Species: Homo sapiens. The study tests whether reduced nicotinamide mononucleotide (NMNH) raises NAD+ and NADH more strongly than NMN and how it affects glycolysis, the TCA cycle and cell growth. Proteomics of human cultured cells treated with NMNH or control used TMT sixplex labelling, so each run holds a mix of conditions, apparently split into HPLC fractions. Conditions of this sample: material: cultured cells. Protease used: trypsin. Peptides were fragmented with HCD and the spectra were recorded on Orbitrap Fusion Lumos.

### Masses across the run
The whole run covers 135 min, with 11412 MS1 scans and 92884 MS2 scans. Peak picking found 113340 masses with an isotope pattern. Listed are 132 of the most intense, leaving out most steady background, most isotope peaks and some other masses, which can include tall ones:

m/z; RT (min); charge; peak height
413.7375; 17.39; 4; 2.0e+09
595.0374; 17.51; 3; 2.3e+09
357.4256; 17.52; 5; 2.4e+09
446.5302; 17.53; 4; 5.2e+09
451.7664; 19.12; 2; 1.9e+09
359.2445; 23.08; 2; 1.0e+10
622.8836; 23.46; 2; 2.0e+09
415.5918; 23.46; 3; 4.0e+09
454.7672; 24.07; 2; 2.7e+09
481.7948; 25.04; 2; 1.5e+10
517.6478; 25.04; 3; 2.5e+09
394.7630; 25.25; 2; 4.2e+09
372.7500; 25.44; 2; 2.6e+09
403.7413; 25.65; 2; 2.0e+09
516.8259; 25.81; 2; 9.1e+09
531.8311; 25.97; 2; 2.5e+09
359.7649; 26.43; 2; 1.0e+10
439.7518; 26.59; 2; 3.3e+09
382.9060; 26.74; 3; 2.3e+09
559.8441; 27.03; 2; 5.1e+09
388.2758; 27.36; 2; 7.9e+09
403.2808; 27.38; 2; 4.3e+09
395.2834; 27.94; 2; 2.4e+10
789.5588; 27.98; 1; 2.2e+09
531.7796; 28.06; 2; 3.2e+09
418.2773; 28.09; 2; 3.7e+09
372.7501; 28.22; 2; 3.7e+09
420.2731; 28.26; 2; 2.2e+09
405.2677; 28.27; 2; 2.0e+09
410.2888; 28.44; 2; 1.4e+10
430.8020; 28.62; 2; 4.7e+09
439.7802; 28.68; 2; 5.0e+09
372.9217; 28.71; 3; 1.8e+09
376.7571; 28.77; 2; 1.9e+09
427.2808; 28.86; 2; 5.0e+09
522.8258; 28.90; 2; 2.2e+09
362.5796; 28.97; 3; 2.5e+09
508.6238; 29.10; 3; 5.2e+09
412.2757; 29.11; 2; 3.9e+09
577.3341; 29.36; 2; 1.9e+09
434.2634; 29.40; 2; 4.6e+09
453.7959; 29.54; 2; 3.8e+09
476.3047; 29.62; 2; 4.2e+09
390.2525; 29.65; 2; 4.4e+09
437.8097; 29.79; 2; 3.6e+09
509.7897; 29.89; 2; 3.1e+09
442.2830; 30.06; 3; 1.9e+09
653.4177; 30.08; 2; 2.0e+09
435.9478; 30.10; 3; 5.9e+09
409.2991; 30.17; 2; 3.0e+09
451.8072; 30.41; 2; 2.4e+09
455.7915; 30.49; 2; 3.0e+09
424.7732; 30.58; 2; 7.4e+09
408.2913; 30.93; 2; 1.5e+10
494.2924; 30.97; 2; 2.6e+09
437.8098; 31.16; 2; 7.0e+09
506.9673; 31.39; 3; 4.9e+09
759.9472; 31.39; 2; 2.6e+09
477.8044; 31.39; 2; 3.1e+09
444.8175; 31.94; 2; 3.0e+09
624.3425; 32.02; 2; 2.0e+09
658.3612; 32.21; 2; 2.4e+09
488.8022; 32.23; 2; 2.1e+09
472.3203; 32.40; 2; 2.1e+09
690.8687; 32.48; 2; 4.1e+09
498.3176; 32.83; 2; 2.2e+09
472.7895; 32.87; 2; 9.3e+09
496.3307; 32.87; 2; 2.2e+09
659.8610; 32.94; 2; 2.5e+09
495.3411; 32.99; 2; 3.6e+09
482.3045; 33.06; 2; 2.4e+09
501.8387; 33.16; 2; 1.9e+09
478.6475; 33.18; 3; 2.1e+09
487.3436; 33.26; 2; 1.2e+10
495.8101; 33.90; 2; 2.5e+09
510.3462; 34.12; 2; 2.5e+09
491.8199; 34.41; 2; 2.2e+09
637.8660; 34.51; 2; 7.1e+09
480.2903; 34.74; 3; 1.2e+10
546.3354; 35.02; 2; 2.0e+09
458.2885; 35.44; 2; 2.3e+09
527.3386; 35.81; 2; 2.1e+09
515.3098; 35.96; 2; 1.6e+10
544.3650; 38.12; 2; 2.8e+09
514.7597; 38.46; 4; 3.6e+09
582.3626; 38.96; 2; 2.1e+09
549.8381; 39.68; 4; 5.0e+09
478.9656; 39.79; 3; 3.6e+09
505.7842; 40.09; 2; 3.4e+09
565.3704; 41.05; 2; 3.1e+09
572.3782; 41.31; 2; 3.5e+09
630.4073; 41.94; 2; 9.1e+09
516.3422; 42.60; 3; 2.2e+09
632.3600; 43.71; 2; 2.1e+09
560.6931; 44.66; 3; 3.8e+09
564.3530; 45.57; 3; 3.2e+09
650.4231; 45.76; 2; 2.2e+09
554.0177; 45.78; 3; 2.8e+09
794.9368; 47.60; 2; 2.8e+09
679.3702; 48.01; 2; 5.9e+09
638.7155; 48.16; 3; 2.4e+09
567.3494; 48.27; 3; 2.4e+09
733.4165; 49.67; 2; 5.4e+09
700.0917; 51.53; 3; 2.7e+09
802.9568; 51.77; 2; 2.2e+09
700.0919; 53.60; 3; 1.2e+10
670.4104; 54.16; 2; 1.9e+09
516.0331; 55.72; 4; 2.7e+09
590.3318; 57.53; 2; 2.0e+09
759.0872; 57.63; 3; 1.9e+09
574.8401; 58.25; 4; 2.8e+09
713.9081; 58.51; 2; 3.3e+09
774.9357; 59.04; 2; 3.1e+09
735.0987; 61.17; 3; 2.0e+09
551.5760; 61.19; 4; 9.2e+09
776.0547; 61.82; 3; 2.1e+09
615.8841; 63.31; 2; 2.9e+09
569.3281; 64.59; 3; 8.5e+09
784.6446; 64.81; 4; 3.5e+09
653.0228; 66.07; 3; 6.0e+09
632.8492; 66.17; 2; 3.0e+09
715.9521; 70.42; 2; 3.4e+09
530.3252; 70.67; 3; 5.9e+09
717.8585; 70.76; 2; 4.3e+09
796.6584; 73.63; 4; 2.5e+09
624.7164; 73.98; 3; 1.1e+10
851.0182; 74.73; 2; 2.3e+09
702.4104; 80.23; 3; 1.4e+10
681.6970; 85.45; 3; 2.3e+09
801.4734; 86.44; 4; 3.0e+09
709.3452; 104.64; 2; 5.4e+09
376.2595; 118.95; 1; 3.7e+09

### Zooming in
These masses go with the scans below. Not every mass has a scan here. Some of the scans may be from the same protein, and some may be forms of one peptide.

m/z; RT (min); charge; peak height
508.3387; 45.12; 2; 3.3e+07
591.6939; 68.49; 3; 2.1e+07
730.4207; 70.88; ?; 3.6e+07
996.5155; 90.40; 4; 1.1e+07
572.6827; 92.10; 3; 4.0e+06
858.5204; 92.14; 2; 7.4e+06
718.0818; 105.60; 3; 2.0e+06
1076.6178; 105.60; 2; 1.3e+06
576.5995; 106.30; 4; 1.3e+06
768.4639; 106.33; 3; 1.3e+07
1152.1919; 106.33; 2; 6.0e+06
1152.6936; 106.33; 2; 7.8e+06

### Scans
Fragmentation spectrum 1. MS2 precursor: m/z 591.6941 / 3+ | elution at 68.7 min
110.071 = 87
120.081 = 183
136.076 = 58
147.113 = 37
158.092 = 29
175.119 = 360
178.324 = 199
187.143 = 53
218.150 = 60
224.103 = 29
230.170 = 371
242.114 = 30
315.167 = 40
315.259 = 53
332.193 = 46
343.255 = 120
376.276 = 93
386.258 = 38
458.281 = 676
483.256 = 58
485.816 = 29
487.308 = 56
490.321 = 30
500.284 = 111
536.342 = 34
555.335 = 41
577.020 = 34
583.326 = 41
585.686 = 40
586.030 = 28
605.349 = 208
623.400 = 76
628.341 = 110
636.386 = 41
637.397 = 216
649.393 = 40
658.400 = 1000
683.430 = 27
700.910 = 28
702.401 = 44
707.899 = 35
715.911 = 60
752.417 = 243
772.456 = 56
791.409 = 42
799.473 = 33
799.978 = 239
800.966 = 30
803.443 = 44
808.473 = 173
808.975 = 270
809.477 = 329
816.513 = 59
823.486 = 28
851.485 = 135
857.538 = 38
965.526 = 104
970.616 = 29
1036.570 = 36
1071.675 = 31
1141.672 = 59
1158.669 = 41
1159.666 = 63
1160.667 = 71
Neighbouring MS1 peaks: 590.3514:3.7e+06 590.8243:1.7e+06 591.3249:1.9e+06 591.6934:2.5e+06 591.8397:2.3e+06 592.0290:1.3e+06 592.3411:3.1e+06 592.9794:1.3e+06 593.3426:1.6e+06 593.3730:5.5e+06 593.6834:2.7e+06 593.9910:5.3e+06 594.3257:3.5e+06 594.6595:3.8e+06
Fragment assignments:
mz,ion
175.119,y1 +R
500.284,y4 +PLD
857.538,y5 +K(tmt)
970.616,y6 +I
485.816,y6++
1071.675,y7 +T
536.342,y7++
658.400,y9++ +PF
715.911,y10++ +D
343.255,b1 +(tmt)-L
458.281,b2 +D
555.335,b3 +P
702.401,b4 +F
803.443,b5 +T
637.397,b7++ +IK(tmt)
799.978,b10++ +PLD
158.092,y1-NH3
483.256,y4-NH3
649.393,y9-H2O++
315.259,a1
585.686,precursor-H2O+++
683.430,int K(tmt)PLD
816.513,int PFTIK(tmt)
120.081,immonium F
230.170,tag ion
Best hit: (tmt)-LDPFTIK(tmt)PLDR
Certainty: firm, 99%
Protein: Transketolase (TKT, P29401)

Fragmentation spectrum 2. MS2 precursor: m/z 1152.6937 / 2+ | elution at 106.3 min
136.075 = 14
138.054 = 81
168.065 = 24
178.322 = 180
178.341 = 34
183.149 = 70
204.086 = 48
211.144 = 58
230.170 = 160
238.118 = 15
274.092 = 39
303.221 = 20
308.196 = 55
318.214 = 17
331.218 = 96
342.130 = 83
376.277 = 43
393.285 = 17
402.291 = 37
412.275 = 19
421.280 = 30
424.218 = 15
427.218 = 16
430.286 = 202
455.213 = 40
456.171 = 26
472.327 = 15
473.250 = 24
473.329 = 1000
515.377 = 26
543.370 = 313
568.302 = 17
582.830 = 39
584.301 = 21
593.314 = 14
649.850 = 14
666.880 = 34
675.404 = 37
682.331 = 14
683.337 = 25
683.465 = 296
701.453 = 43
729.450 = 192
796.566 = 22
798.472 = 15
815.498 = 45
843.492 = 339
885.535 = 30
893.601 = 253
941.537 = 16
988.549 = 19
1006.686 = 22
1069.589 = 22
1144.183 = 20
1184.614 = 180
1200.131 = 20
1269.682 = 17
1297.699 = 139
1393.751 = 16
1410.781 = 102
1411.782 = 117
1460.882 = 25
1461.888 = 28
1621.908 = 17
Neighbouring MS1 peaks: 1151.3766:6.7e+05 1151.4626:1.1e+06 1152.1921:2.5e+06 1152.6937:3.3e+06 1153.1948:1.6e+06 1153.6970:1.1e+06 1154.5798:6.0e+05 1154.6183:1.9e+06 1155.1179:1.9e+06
Fragment assignments:
mz,ion
376.277,y1 +K(tmt)
473.329,y2 +P
683.465,y4 +PI
893.601,y6 +PL
1006.686,y7 +I
1460.882,y11
331.218,b1 +(tmt)-T
430.286,b2 +V
543.370,b3 +L
729.450,b4 +W
843.492,b5 +N
1069.589,b7 +PE
1184.614,b8 +D
1297.699,b9 +L
1410.781,b10 +I
412.275,b2-H2O
1393.751,b10-NH3
303.221,a1
402.291,a2
515.377,a3
701.453,a4
815.498,a5
183.149,int IP-CO
211.144,int IP
308.196,int PLP
342.130,int PED
421.280,int IPLP
455.213,int PEDL
456.171,int NPED
568.302,int PEDLI
230.170,tag ion
1411.782,b10 iso1
1461.888,y11 iso1
Best hit: (tmt)-TVLWNPEDLIPLPIPK(tmt) via the M+1 peak
Certainty: firm, 99%
Protein: Zinc finger CCCH domain-containing protein 4 (ZC3H4, Q9UPT8)

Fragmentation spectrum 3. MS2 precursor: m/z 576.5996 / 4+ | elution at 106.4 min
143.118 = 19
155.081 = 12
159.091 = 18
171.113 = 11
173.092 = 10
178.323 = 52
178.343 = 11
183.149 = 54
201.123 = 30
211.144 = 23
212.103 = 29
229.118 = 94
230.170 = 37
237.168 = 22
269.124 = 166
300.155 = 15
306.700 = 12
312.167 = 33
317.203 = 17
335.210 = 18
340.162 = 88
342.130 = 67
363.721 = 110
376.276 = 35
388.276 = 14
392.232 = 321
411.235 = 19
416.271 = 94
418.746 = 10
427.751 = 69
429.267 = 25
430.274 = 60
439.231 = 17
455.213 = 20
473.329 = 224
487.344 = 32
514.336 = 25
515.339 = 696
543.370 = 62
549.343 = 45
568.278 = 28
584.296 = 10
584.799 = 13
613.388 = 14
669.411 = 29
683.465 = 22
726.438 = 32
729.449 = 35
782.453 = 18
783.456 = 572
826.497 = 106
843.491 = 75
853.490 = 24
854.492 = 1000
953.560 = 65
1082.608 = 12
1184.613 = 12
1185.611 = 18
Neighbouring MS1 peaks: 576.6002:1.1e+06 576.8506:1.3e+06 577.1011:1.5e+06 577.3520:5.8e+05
Fragment assignments:
mz,ion
376.276,y1 +K(tmt)
473.329,y2 +P
237.168,y2++
683.465,y4 +PI
543.370,b3 +(tmt)-TVL
729.449,b4 +W
843.491,b5 +N
1184.613,b8 +PED
159.091,immonium W
230.170,tag ion
Best hit: (tmt)-TVLWNPEDLIPLPIPK(tmt)
Certainty: good, 90%
Protein: Zinc finger CCCH domain-containing protein 4 (ZC3H4, Q9UPT8)

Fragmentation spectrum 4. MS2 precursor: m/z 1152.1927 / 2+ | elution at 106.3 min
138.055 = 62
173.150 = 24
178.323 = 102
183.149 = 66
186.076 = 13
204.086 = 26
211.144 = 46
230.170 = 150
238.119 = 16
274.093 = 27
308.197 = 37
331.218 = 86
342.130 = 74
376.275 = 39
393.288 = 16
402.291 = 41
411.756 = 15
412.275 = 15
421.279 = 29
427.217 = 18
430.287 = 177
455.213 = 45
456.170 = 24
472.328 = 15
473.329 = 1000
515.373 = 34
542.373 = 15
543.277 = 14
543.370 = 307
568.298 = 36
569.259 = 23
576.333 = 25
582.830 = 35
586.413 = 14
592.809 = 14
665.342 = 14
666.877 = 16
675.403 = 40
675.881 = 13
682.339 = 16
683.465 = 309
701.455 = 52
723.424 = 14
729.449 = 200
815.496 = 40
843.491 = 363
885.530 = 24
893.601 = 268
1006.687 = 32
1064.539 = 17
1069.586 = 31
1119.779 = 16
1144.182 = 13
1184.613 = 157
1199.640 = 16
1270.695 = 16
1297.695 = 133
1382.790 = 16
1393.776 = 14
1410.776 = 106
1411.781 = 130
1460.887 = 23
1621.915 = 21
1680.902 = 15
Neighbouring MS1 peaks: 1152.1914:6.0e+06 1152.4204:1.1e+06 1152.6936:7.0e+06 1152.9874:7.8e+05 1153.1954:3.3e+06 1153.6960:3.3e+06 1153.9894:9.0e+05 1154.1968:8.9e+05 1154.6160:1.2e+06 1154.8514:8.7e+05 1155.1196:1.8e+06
Same neutral mass as scan 3, in a different charge state and at about the same time. The peaks in common include that scan's b3, b4, b5, b8, y1, y2 and y4.
Fragment assignments:
mz,ion
376.275,y1 +K(tmt)
473.329,y2 +P
586.413,y3 +I
683.465,y4 +P
893.601,y6 +PL
1006.687,y7 +I
1119.779,y8 +L
1460.887,y11 +PED
331.218,b1 +(tmt)-T
430.287,b2 +V
543.370,b3 +L
729.449,b4 +W
843.491,b5 +N
1069.586,b7 +PE
1184.613,b8 +D
1297.695,b9 +L
1410.776,b10 +I
412.275,b2-H2O
402.291,a2
515.373,a3
701.455,a4
815.496,a5
1382.790,a10
183.149,int IP-CO
211.144,int IP
308.197,int PLP
342.130,int PED
421.279,int IPLP
455.213,int PEDL
456.170,int NPED
568.298,int PEDLI
230.170,tag ion
1411.781,b10 iso1
Best hit: (tmt)-TVLWNPEDLIPLPIPK(tmt)
Certainty: firm, 99%
Protein: Zinc finger CCCH domain-containing protein 4 (ZC3H4, Q9UPT8)

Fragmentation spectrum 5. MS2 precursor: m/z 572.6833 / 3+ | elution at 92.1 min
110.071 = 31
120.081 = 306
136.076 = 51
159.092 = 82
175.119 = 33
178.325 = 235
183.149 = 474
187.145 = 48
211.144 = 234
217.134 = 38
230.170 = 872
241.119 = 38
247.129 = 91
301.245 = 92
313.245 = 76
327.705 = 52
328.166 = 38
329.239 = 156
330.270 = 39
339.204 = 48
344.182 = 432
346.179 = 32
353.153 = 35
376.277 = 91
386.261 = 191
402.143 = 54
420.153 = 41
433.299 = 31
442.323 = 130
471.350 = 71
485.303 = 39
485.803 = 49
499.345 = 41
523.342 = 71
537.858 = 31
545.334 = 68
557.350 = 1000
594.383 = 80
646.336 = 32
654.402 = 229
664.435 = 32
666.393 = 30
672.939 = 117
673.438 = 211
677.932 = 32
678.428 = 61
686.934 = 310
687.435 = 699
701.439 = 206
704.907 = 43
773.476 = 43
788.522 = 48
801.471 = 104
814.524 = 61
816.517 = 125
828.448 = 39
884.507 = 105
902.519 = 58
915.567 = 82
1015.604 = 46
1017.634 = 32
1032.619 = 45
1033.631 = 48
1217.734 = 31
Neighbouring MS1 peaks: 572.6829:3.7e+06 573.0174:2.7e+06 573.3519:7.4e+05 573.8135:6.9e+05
Fragment assignments:
mz,ion
247.129,y2 +LD
344.182,y3 +P
701.439,y4 +K(tmt)
814.524,y5 +I
915.567,y6 +T
329.239,b1 +(tmt)-V
442.323,b2 +L
557.350,b3 +D
654.402,b4 +P
801.471,b5 +F
902.519,b6 +T
1015.604,b7 +I
686.934,b8++ +K(tmt)
884.507,b6-H2O
677.932,b8-H2O++
678.428,b8-NH3++
301.245,a1
773.476,a5
183.149,int PL-CO
211.144,int PL
328.166,int PFT-H2O
346.179,int PFT
471.350,int IK(tmt)
816.517,int PFTIK(tmt)
120.081,immonium F
230.170,tag ion
Best hit: (tmt)-VLDPFTIK(tmt)PLD
Certainty: good, 90%
Competing matches: (tmt)-VIDPFTIK(tmt)PLD (speculative, 5%)
Protein: Transketolase (TKT, P29401) (or a close relative)

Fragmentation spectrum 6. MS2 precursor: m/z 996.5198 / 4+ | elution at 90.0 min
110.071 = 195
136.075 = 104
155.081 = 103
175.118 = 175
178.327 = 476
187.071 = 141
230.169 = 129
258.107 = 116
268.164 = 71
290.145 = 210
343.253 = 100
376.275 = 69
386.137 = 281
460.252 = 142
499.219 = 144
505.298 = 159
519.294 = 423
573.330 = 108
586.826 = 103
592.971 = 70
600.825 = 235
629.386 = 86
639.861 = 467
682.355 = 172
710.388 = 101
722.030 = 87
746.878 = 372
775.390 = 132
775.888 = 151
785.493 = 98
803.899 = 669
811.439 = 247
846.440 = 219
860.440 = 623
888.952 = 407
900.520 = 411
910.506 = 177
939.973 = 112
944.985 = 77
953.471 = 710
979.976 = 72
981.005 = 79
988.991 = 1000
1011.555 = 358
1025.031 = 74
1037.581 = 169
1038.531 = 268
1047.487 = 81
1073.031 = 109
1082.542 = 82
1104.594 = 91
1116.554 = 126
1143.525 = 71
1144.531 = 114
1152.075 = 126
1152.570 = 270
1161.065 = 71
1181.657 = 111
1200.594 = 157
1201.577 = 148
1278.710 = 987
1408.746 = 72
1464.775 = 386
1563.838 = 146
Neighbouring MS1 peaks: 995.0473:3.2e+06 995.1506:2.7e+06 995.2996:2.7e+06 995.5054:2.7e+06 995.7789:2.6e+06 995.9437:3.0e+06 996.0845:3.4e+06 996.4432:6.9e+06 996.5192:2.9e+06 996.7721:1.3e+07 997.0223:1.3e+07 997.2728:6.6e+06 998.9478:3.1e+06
Fragment assignments:
mz,ion
175.118,y1 +R
290.145,y2 +N(deam)
460.252,y4 +AV
573.330,y5 +L
710.388,y6 +H
811.439,y7 +T
910.506,y8 +V
1011.555,y9 +T
1181.657,y11 +GI
1278.710,y12 +P
639.861,y12++
1464.775,y14 +GE
1563.838,y15 +V
343.253,b1 +(tmt)-I
785.493,b5
900.520,b6 +D
1037.581,b7 +H
519.294,b7++
600.825,b8++ +Y
682.355,b9++ +Y
746.878,b10++ +E
775.390,b11++ +G
803.899,b12++ +G
860.440,b13++ +I
888.952,b14++ +G
953.471,b15++ +E
988.991,b16++ +A
1038.531,b17++ +V
1161.065,b20++ +SSA
979.976,b16-H2O++
1073.031,b18-H2O++
1116.554,b19-H2O++
1152.075,b20-H2O++
155.081,int PG
187.071,int EG
258.107,int GEA
268.164,int PGI
110.071,immonium H
136.075,immonium Y
230.169,tag ion
775.888,b11++ iso1
1152.570,b20-H2O++ iso1
Best hit: (tmt)-ILTVEDHYYEGGIGEAVSSAVVGEPGITVTHLAVN(deam)R
Certainty: firm, 98%
Protein: Transketolase (TKT, P29401)

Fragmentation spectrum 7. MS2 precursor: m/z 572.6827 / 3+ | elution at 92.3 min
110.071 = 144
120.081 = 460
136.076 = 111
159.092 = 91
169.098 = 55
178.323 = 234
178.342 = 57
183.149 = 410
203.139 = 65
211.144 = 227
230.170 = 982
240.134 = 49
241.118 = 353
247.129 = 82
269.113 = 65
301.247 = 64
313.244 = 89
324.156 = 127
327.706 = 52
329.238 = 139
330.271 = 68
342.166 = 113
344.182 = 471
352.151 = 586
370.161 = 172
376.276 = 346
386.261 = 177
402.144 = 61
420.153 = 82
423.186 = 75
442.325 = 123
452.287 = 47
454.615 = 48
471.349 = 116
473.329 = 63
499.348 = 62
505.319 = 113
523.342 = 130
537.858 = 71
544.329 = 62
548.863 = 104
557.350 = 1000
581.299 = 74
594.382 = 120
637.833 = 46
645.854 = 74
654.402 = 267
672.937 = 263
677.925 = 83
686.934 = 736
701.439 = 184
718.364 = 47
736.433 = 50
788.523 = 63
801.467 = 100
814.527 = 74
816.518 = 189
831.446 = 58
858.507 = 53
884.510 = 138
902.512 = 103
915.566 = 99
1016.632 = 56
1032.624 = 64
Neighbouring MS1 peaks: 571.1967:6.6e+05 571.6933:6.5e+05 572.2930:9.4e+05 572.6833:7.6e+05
The same precursor as scan 5 and at about the same time. Shared peaks include scan 5's b5, b6, b8++, y2, y3, y4, y5 and y6.
Fragment assignments:
mz,ion
247.129,y2 +LD
344.182,y3 +P
701.439,y4 +K(tmt)
814.527,y5 +I
915.566,y6 +T
329.238,b1 +(tmt)-V
442.325,b2 +L
557.350,b3 +D
654.402,b4 +P
801.467,b5 +F
902.512,b6 +T
686.934,b8++ +IK(tmt)
884.510,b6-H2O
677.925,b8-H2O++
301.247,a1
816.518,int PFTIK(tmt)
120.081,immonium F
230.170,tag ion
Best hit: (tmt)-VLDPFTIK(tmt)PLD
Certainty: good, 90%
Competing matches: (tmt)-VIDPFTIK(tmt)PLD (speculative, 5%)
Protein: Transketolase (TKT, P29401) (or a close relative)

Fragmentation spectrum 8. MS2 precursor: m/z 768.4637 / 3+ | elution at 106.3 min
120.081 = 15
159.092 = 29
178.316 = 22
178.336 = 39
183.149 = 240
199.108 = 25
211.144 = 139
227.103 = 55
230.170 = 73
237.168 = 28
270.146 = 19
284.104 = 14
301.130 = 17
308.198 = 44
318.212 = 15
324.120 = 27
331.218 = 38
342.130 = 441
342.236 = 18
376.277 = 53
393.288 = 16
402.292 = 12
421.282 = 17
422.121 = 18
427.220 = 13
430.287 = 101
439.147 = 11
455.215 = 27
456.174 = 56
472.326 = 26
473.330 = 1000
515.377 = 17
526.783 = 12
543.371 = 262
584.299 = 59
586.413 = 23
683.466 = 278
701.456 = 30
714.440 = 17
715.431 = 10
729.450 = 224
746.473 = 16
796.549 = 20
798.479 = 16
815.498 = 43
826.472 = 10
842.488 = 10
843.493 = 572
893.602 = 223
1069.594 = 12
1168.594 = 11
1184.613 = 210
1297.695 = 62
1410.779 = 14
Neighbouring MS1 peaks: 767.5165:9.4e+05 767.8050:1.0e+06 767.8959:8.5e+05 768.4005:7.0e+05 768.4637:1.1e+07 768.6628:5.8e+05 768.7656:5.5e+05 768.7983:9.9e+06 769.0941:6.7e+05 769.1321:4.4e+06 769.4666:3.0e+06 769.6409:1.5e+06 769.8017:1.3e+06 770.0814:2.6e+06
The same neutral mass as scan 3, at another charge and at about the same time. The peaks in common include scan 3's b3, b4, b5, b8, y1, y2, y2++ and y4.
Fragment assignments:
mz,ion
376.277,y1 +K(tmt)
473.330,y2 +P
237.168,y2++
586.413,y3 +I
683.466,y4 +P
342.236,y4++
796.549,y5 +L
893.602,y6 +P
331.218,b1 +(tmt)-T
430.287,b2 +V
543.371,b3 +L
729.450,b4 +W
843.493,b5 +N
1069.594,b7 +PE
1184.613,b8 +D
1297.695,b9 +L
1410.779,b10 +I
826.472,b5-NH3
402.292,a2
515.377,a3
701.456,a4
815.498,a5
183.149,int IP-CO
199.108,int PE-CO
211.144,int IP
227.103,int PE
301.130,int WN
308.198,int PLP
324.120,int PED-H2O
342.130,int PED
421.282,int IPLP
455.215,int PEDL
456.174,int NPED
159.092,immonium W
230.170,tag ion
Best hit: (tmt)-TVLWNPEDLIPLPIPK(tmt)
Certainty: firm, 99%
Protein: Zinc finger CCCH domain-containing protein 4 (ZC3H4, Q9UPT8)

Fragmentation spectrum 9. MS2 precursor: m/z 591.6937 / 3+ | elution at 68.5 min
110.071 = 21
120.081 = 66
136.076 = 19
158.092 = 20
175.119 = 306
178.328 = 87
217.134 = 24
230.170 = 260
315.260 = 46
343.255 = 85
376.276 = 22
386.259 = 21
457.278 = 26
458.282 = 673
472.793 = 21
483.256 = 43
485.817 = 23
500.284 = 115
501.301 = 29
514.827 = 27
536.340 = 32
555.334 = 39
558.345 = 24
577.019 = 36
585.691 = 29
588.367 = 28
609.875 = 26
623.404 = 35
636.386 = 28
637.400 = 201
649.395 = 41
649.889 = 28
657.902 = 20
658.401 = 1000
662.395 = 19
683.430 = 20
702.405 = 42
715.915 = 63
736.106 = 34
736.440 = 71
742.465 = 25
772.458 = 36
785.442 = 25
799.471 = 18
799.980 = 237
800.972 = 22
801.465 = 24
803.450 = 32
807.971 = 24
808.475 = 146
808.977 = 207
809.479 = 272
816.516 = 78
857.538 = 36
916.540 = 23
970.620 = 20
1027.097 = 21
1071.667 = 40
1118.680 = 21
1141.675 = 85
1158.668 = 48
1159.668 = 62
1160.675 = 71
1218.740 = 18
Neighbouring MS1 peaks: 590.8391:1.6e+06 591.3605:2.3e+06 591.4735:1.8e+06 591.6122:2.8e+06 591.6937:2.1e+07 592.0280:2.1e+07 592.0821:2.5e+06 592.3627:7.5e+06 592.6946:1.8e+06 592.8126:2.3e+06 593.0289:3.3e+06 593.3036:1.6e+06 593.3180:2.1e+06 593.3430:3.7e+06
The same precursor as scan 1 and at about the same time. Recurring here: scan 1's y4, y5, y6, y6++, y7, y7++, y9++ and y10++.
Fragment assignments:
mz,ion
175.119,y1 +R
500.284,y4 +PLD
857.538,y5 +K(tmt)
970.620,y6 +I
485.817,y6++
1071.667,y7 +T
536.340,y7++
1218.740,y8 +F
609.875,y8++
658.401,y9++ +P
715.915,y10++ +D
343.255,b1 +(tmt)-L
458.282,b2 +D
555.334,b3 +P
702.405,b4 +F
803.450,b5 +T
916.540,b6 +I
637.400,b7++ +K(tmt)
742.465,b9++ +PL
799.980,b10++ +D
158.092,y1-NH3
483.256,y4-NH3
649.395,y9-H2O++
649.889,y9-NH3++
785.442,b5-H2O
315.260,a1
585.691,precursor-H2O+++
683.430,int K(tmt)PLD
816.516,int PFTIK(tmt)
120.081,immonium F
230.170,tag ion
Best hit: (tmt)-LDPFTIK(tmt)PLDR
Certainty: firm, 99%
Protein: Transketolase (TKT, P29401)

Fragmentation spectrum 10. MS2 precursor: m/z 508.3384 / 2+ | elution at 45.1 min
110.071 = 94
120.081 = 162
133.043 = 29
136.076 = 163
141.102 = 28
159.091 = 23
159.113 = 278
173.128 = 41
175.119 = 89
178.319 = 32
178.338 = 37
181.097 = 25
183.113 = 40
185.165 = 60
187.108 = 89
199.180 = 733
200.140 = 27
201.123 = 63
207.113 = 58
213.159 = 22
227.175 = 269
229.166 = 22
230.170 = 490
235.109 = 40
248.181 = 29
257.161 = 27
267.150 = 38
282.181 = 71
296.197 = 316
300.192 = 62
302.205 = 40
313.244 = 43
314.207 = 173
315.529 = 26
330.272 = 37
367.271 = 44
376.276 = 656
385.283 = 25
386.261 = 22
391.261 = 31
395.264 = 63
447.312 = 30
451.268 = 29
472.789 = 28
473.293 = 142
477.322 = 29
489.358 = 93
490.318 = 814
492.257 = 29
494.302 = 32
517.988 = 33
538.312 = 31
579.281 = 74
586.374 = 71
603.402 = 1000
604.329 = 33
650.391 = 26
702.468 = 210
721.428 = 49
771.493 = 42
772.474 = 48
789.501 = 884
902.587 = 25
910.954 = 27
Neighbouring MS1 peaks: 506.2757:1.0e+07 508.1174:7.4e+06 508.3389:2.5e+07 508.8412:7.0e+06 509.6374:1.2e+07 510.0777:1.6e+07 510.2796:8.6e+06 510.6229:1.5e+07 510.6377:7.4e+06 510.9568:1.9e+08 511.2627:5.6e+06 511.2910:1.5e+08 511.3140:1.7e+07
Fragment assignments:
mz,ion
376.276,y1 +K(tmt)
490.318,y2 +N
603.402,y3 +L
702.468,y4 +V
789.501,y5 +S
902.587,y6 +I
227.175,b2 +LI
314.207,b3 +S
473.293,y2-NH3
586.374,y3-NH3
771.493,y5-H2O
772.474,y5-NH3
296.197,b3-H2O
395.264,b4-H2O
199.180,a2
159.113,int SV-CO
173.128,int IS-CO
183.113,int IS-H2O
185.165,int VL-CO
187.108,int SV
201.123,int IS
213.159,int VL
282.181,int ISV-H2O
300.192,int ISV
230.170,tag ion
Best hit: LISVLNK(tmt)
Certainty: firm, 99%
Protein: HBS1-like protein (HBS1L, Q9Y450)

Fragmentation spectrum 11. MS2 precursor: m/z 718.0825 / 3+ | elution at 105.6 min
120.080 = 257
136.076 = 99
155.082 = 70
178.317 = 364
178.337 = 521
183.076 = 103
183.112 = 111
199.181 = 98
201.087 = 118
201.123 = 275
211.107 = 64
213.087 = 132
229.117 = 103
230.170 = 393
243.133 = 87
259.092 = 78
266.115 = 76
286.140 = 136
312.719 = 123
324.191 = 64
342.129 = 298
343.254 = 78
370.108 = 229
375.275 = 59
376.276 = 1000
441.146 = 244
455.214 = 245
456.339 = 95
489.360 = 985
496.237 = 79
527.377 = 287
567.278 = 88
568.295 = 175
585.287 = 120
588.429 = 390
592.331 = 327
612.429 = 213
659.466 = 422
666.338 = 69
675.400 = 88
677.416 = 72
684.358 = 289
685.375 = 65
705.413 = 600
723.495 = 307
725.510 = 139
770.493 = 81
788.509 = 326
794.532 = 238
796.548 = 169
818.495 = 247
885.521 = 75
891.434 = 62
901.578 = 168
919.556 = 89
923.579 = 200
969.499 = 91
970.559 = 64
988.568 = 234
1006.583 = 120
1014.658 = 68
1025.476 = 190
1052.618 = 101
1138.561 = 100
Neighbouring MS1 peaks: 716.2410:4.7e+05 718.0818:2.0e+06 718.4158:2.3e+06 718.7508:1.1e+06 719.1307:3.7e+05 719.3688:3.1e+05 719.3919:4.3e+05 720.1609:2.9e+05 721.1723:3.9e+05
Fragment assignments:
mz,ion
376.276,y1 +K(tmt)
489.360,y2 +L
588.429,y3 +V
659.466,y4 +A
788.509,y5 +E
229.117,b2 +EV
585.287,b6
684.358,b7 +V
1025.476,b10 +PDE
1138.561,b11 +I
770.493,y5-H2O
677.416,y10-H2O++
211.107,b2-H2O
324.191,b3-H2O
496.237,b5-H2O
567.278,b6-H2O
666.338,b7-H2O
201.123,a2
286.140,int LGD
342.129,int PDE
455.214,int PDEI
568.295,int PDEIL
230.170,tag ion
Best hit: EVLGDAVPDEILIEAVLK(tmt)
Certainty: firm, 99%
Protein: HBS1-like protein (HBS1L, Q9Y450)

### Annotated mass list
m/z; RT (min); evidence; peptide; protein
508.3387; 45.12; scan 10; LISVLNK(tmt); HBS1L
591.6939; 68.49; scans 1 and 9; (tmt)-LDPFTIK(tmt)PLDR; TKT
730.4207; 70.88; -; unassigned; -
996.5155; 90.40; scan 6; (tmt)-ILTVEDHYYEGGIGEAVSSAVVGEPGITVTHLAVN(deam)R; TKT
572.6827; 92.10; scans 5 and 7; (tmt)-VLDPFTIK(tmt)PLD; TKT (or a close relative)
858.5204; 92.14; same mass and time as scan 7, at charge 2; (tmt)-VLDPFTIK(tmt)PLD; TKT (or a close relative)
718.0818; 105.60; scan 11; EVLGDAVPDEILIEAVLK(tmt); HBS1L
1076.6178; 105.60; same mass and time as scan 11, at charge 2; EVLGDAVPDEILIEAVLK(tmt); HBS1L
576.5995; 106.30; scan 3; (tmt)-TVLWNPEDLIPLPIPK(tmt); ZC3H4
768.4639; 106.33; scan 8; (tmt)-TVLWNPEDLIPLPIPK(tmt); ZC3H4
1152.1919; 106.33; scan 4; (tmt)-TVLWNPEDLIPLPIPK(tmt); ZC3H4
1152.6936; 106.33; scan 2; (tmt)-TVLWNPEDLIPLPIPK(tmt) via the M+1 peak; ZC3H4

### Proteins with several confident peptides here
- Scans 1, 5, 6, 7 and 9: 3 peptides of Transketolase (TKT, P29401). These scans cover residues 531-542 and 556-591 of its 623 residues. 1 of the peptides could also come from a close relative.
- Scans 10 and 11: 2 peptides of HBS1-like protein (HBS1L, Q9Y450). These scans cover residues 90-107 and 616-622 of its 684 residues.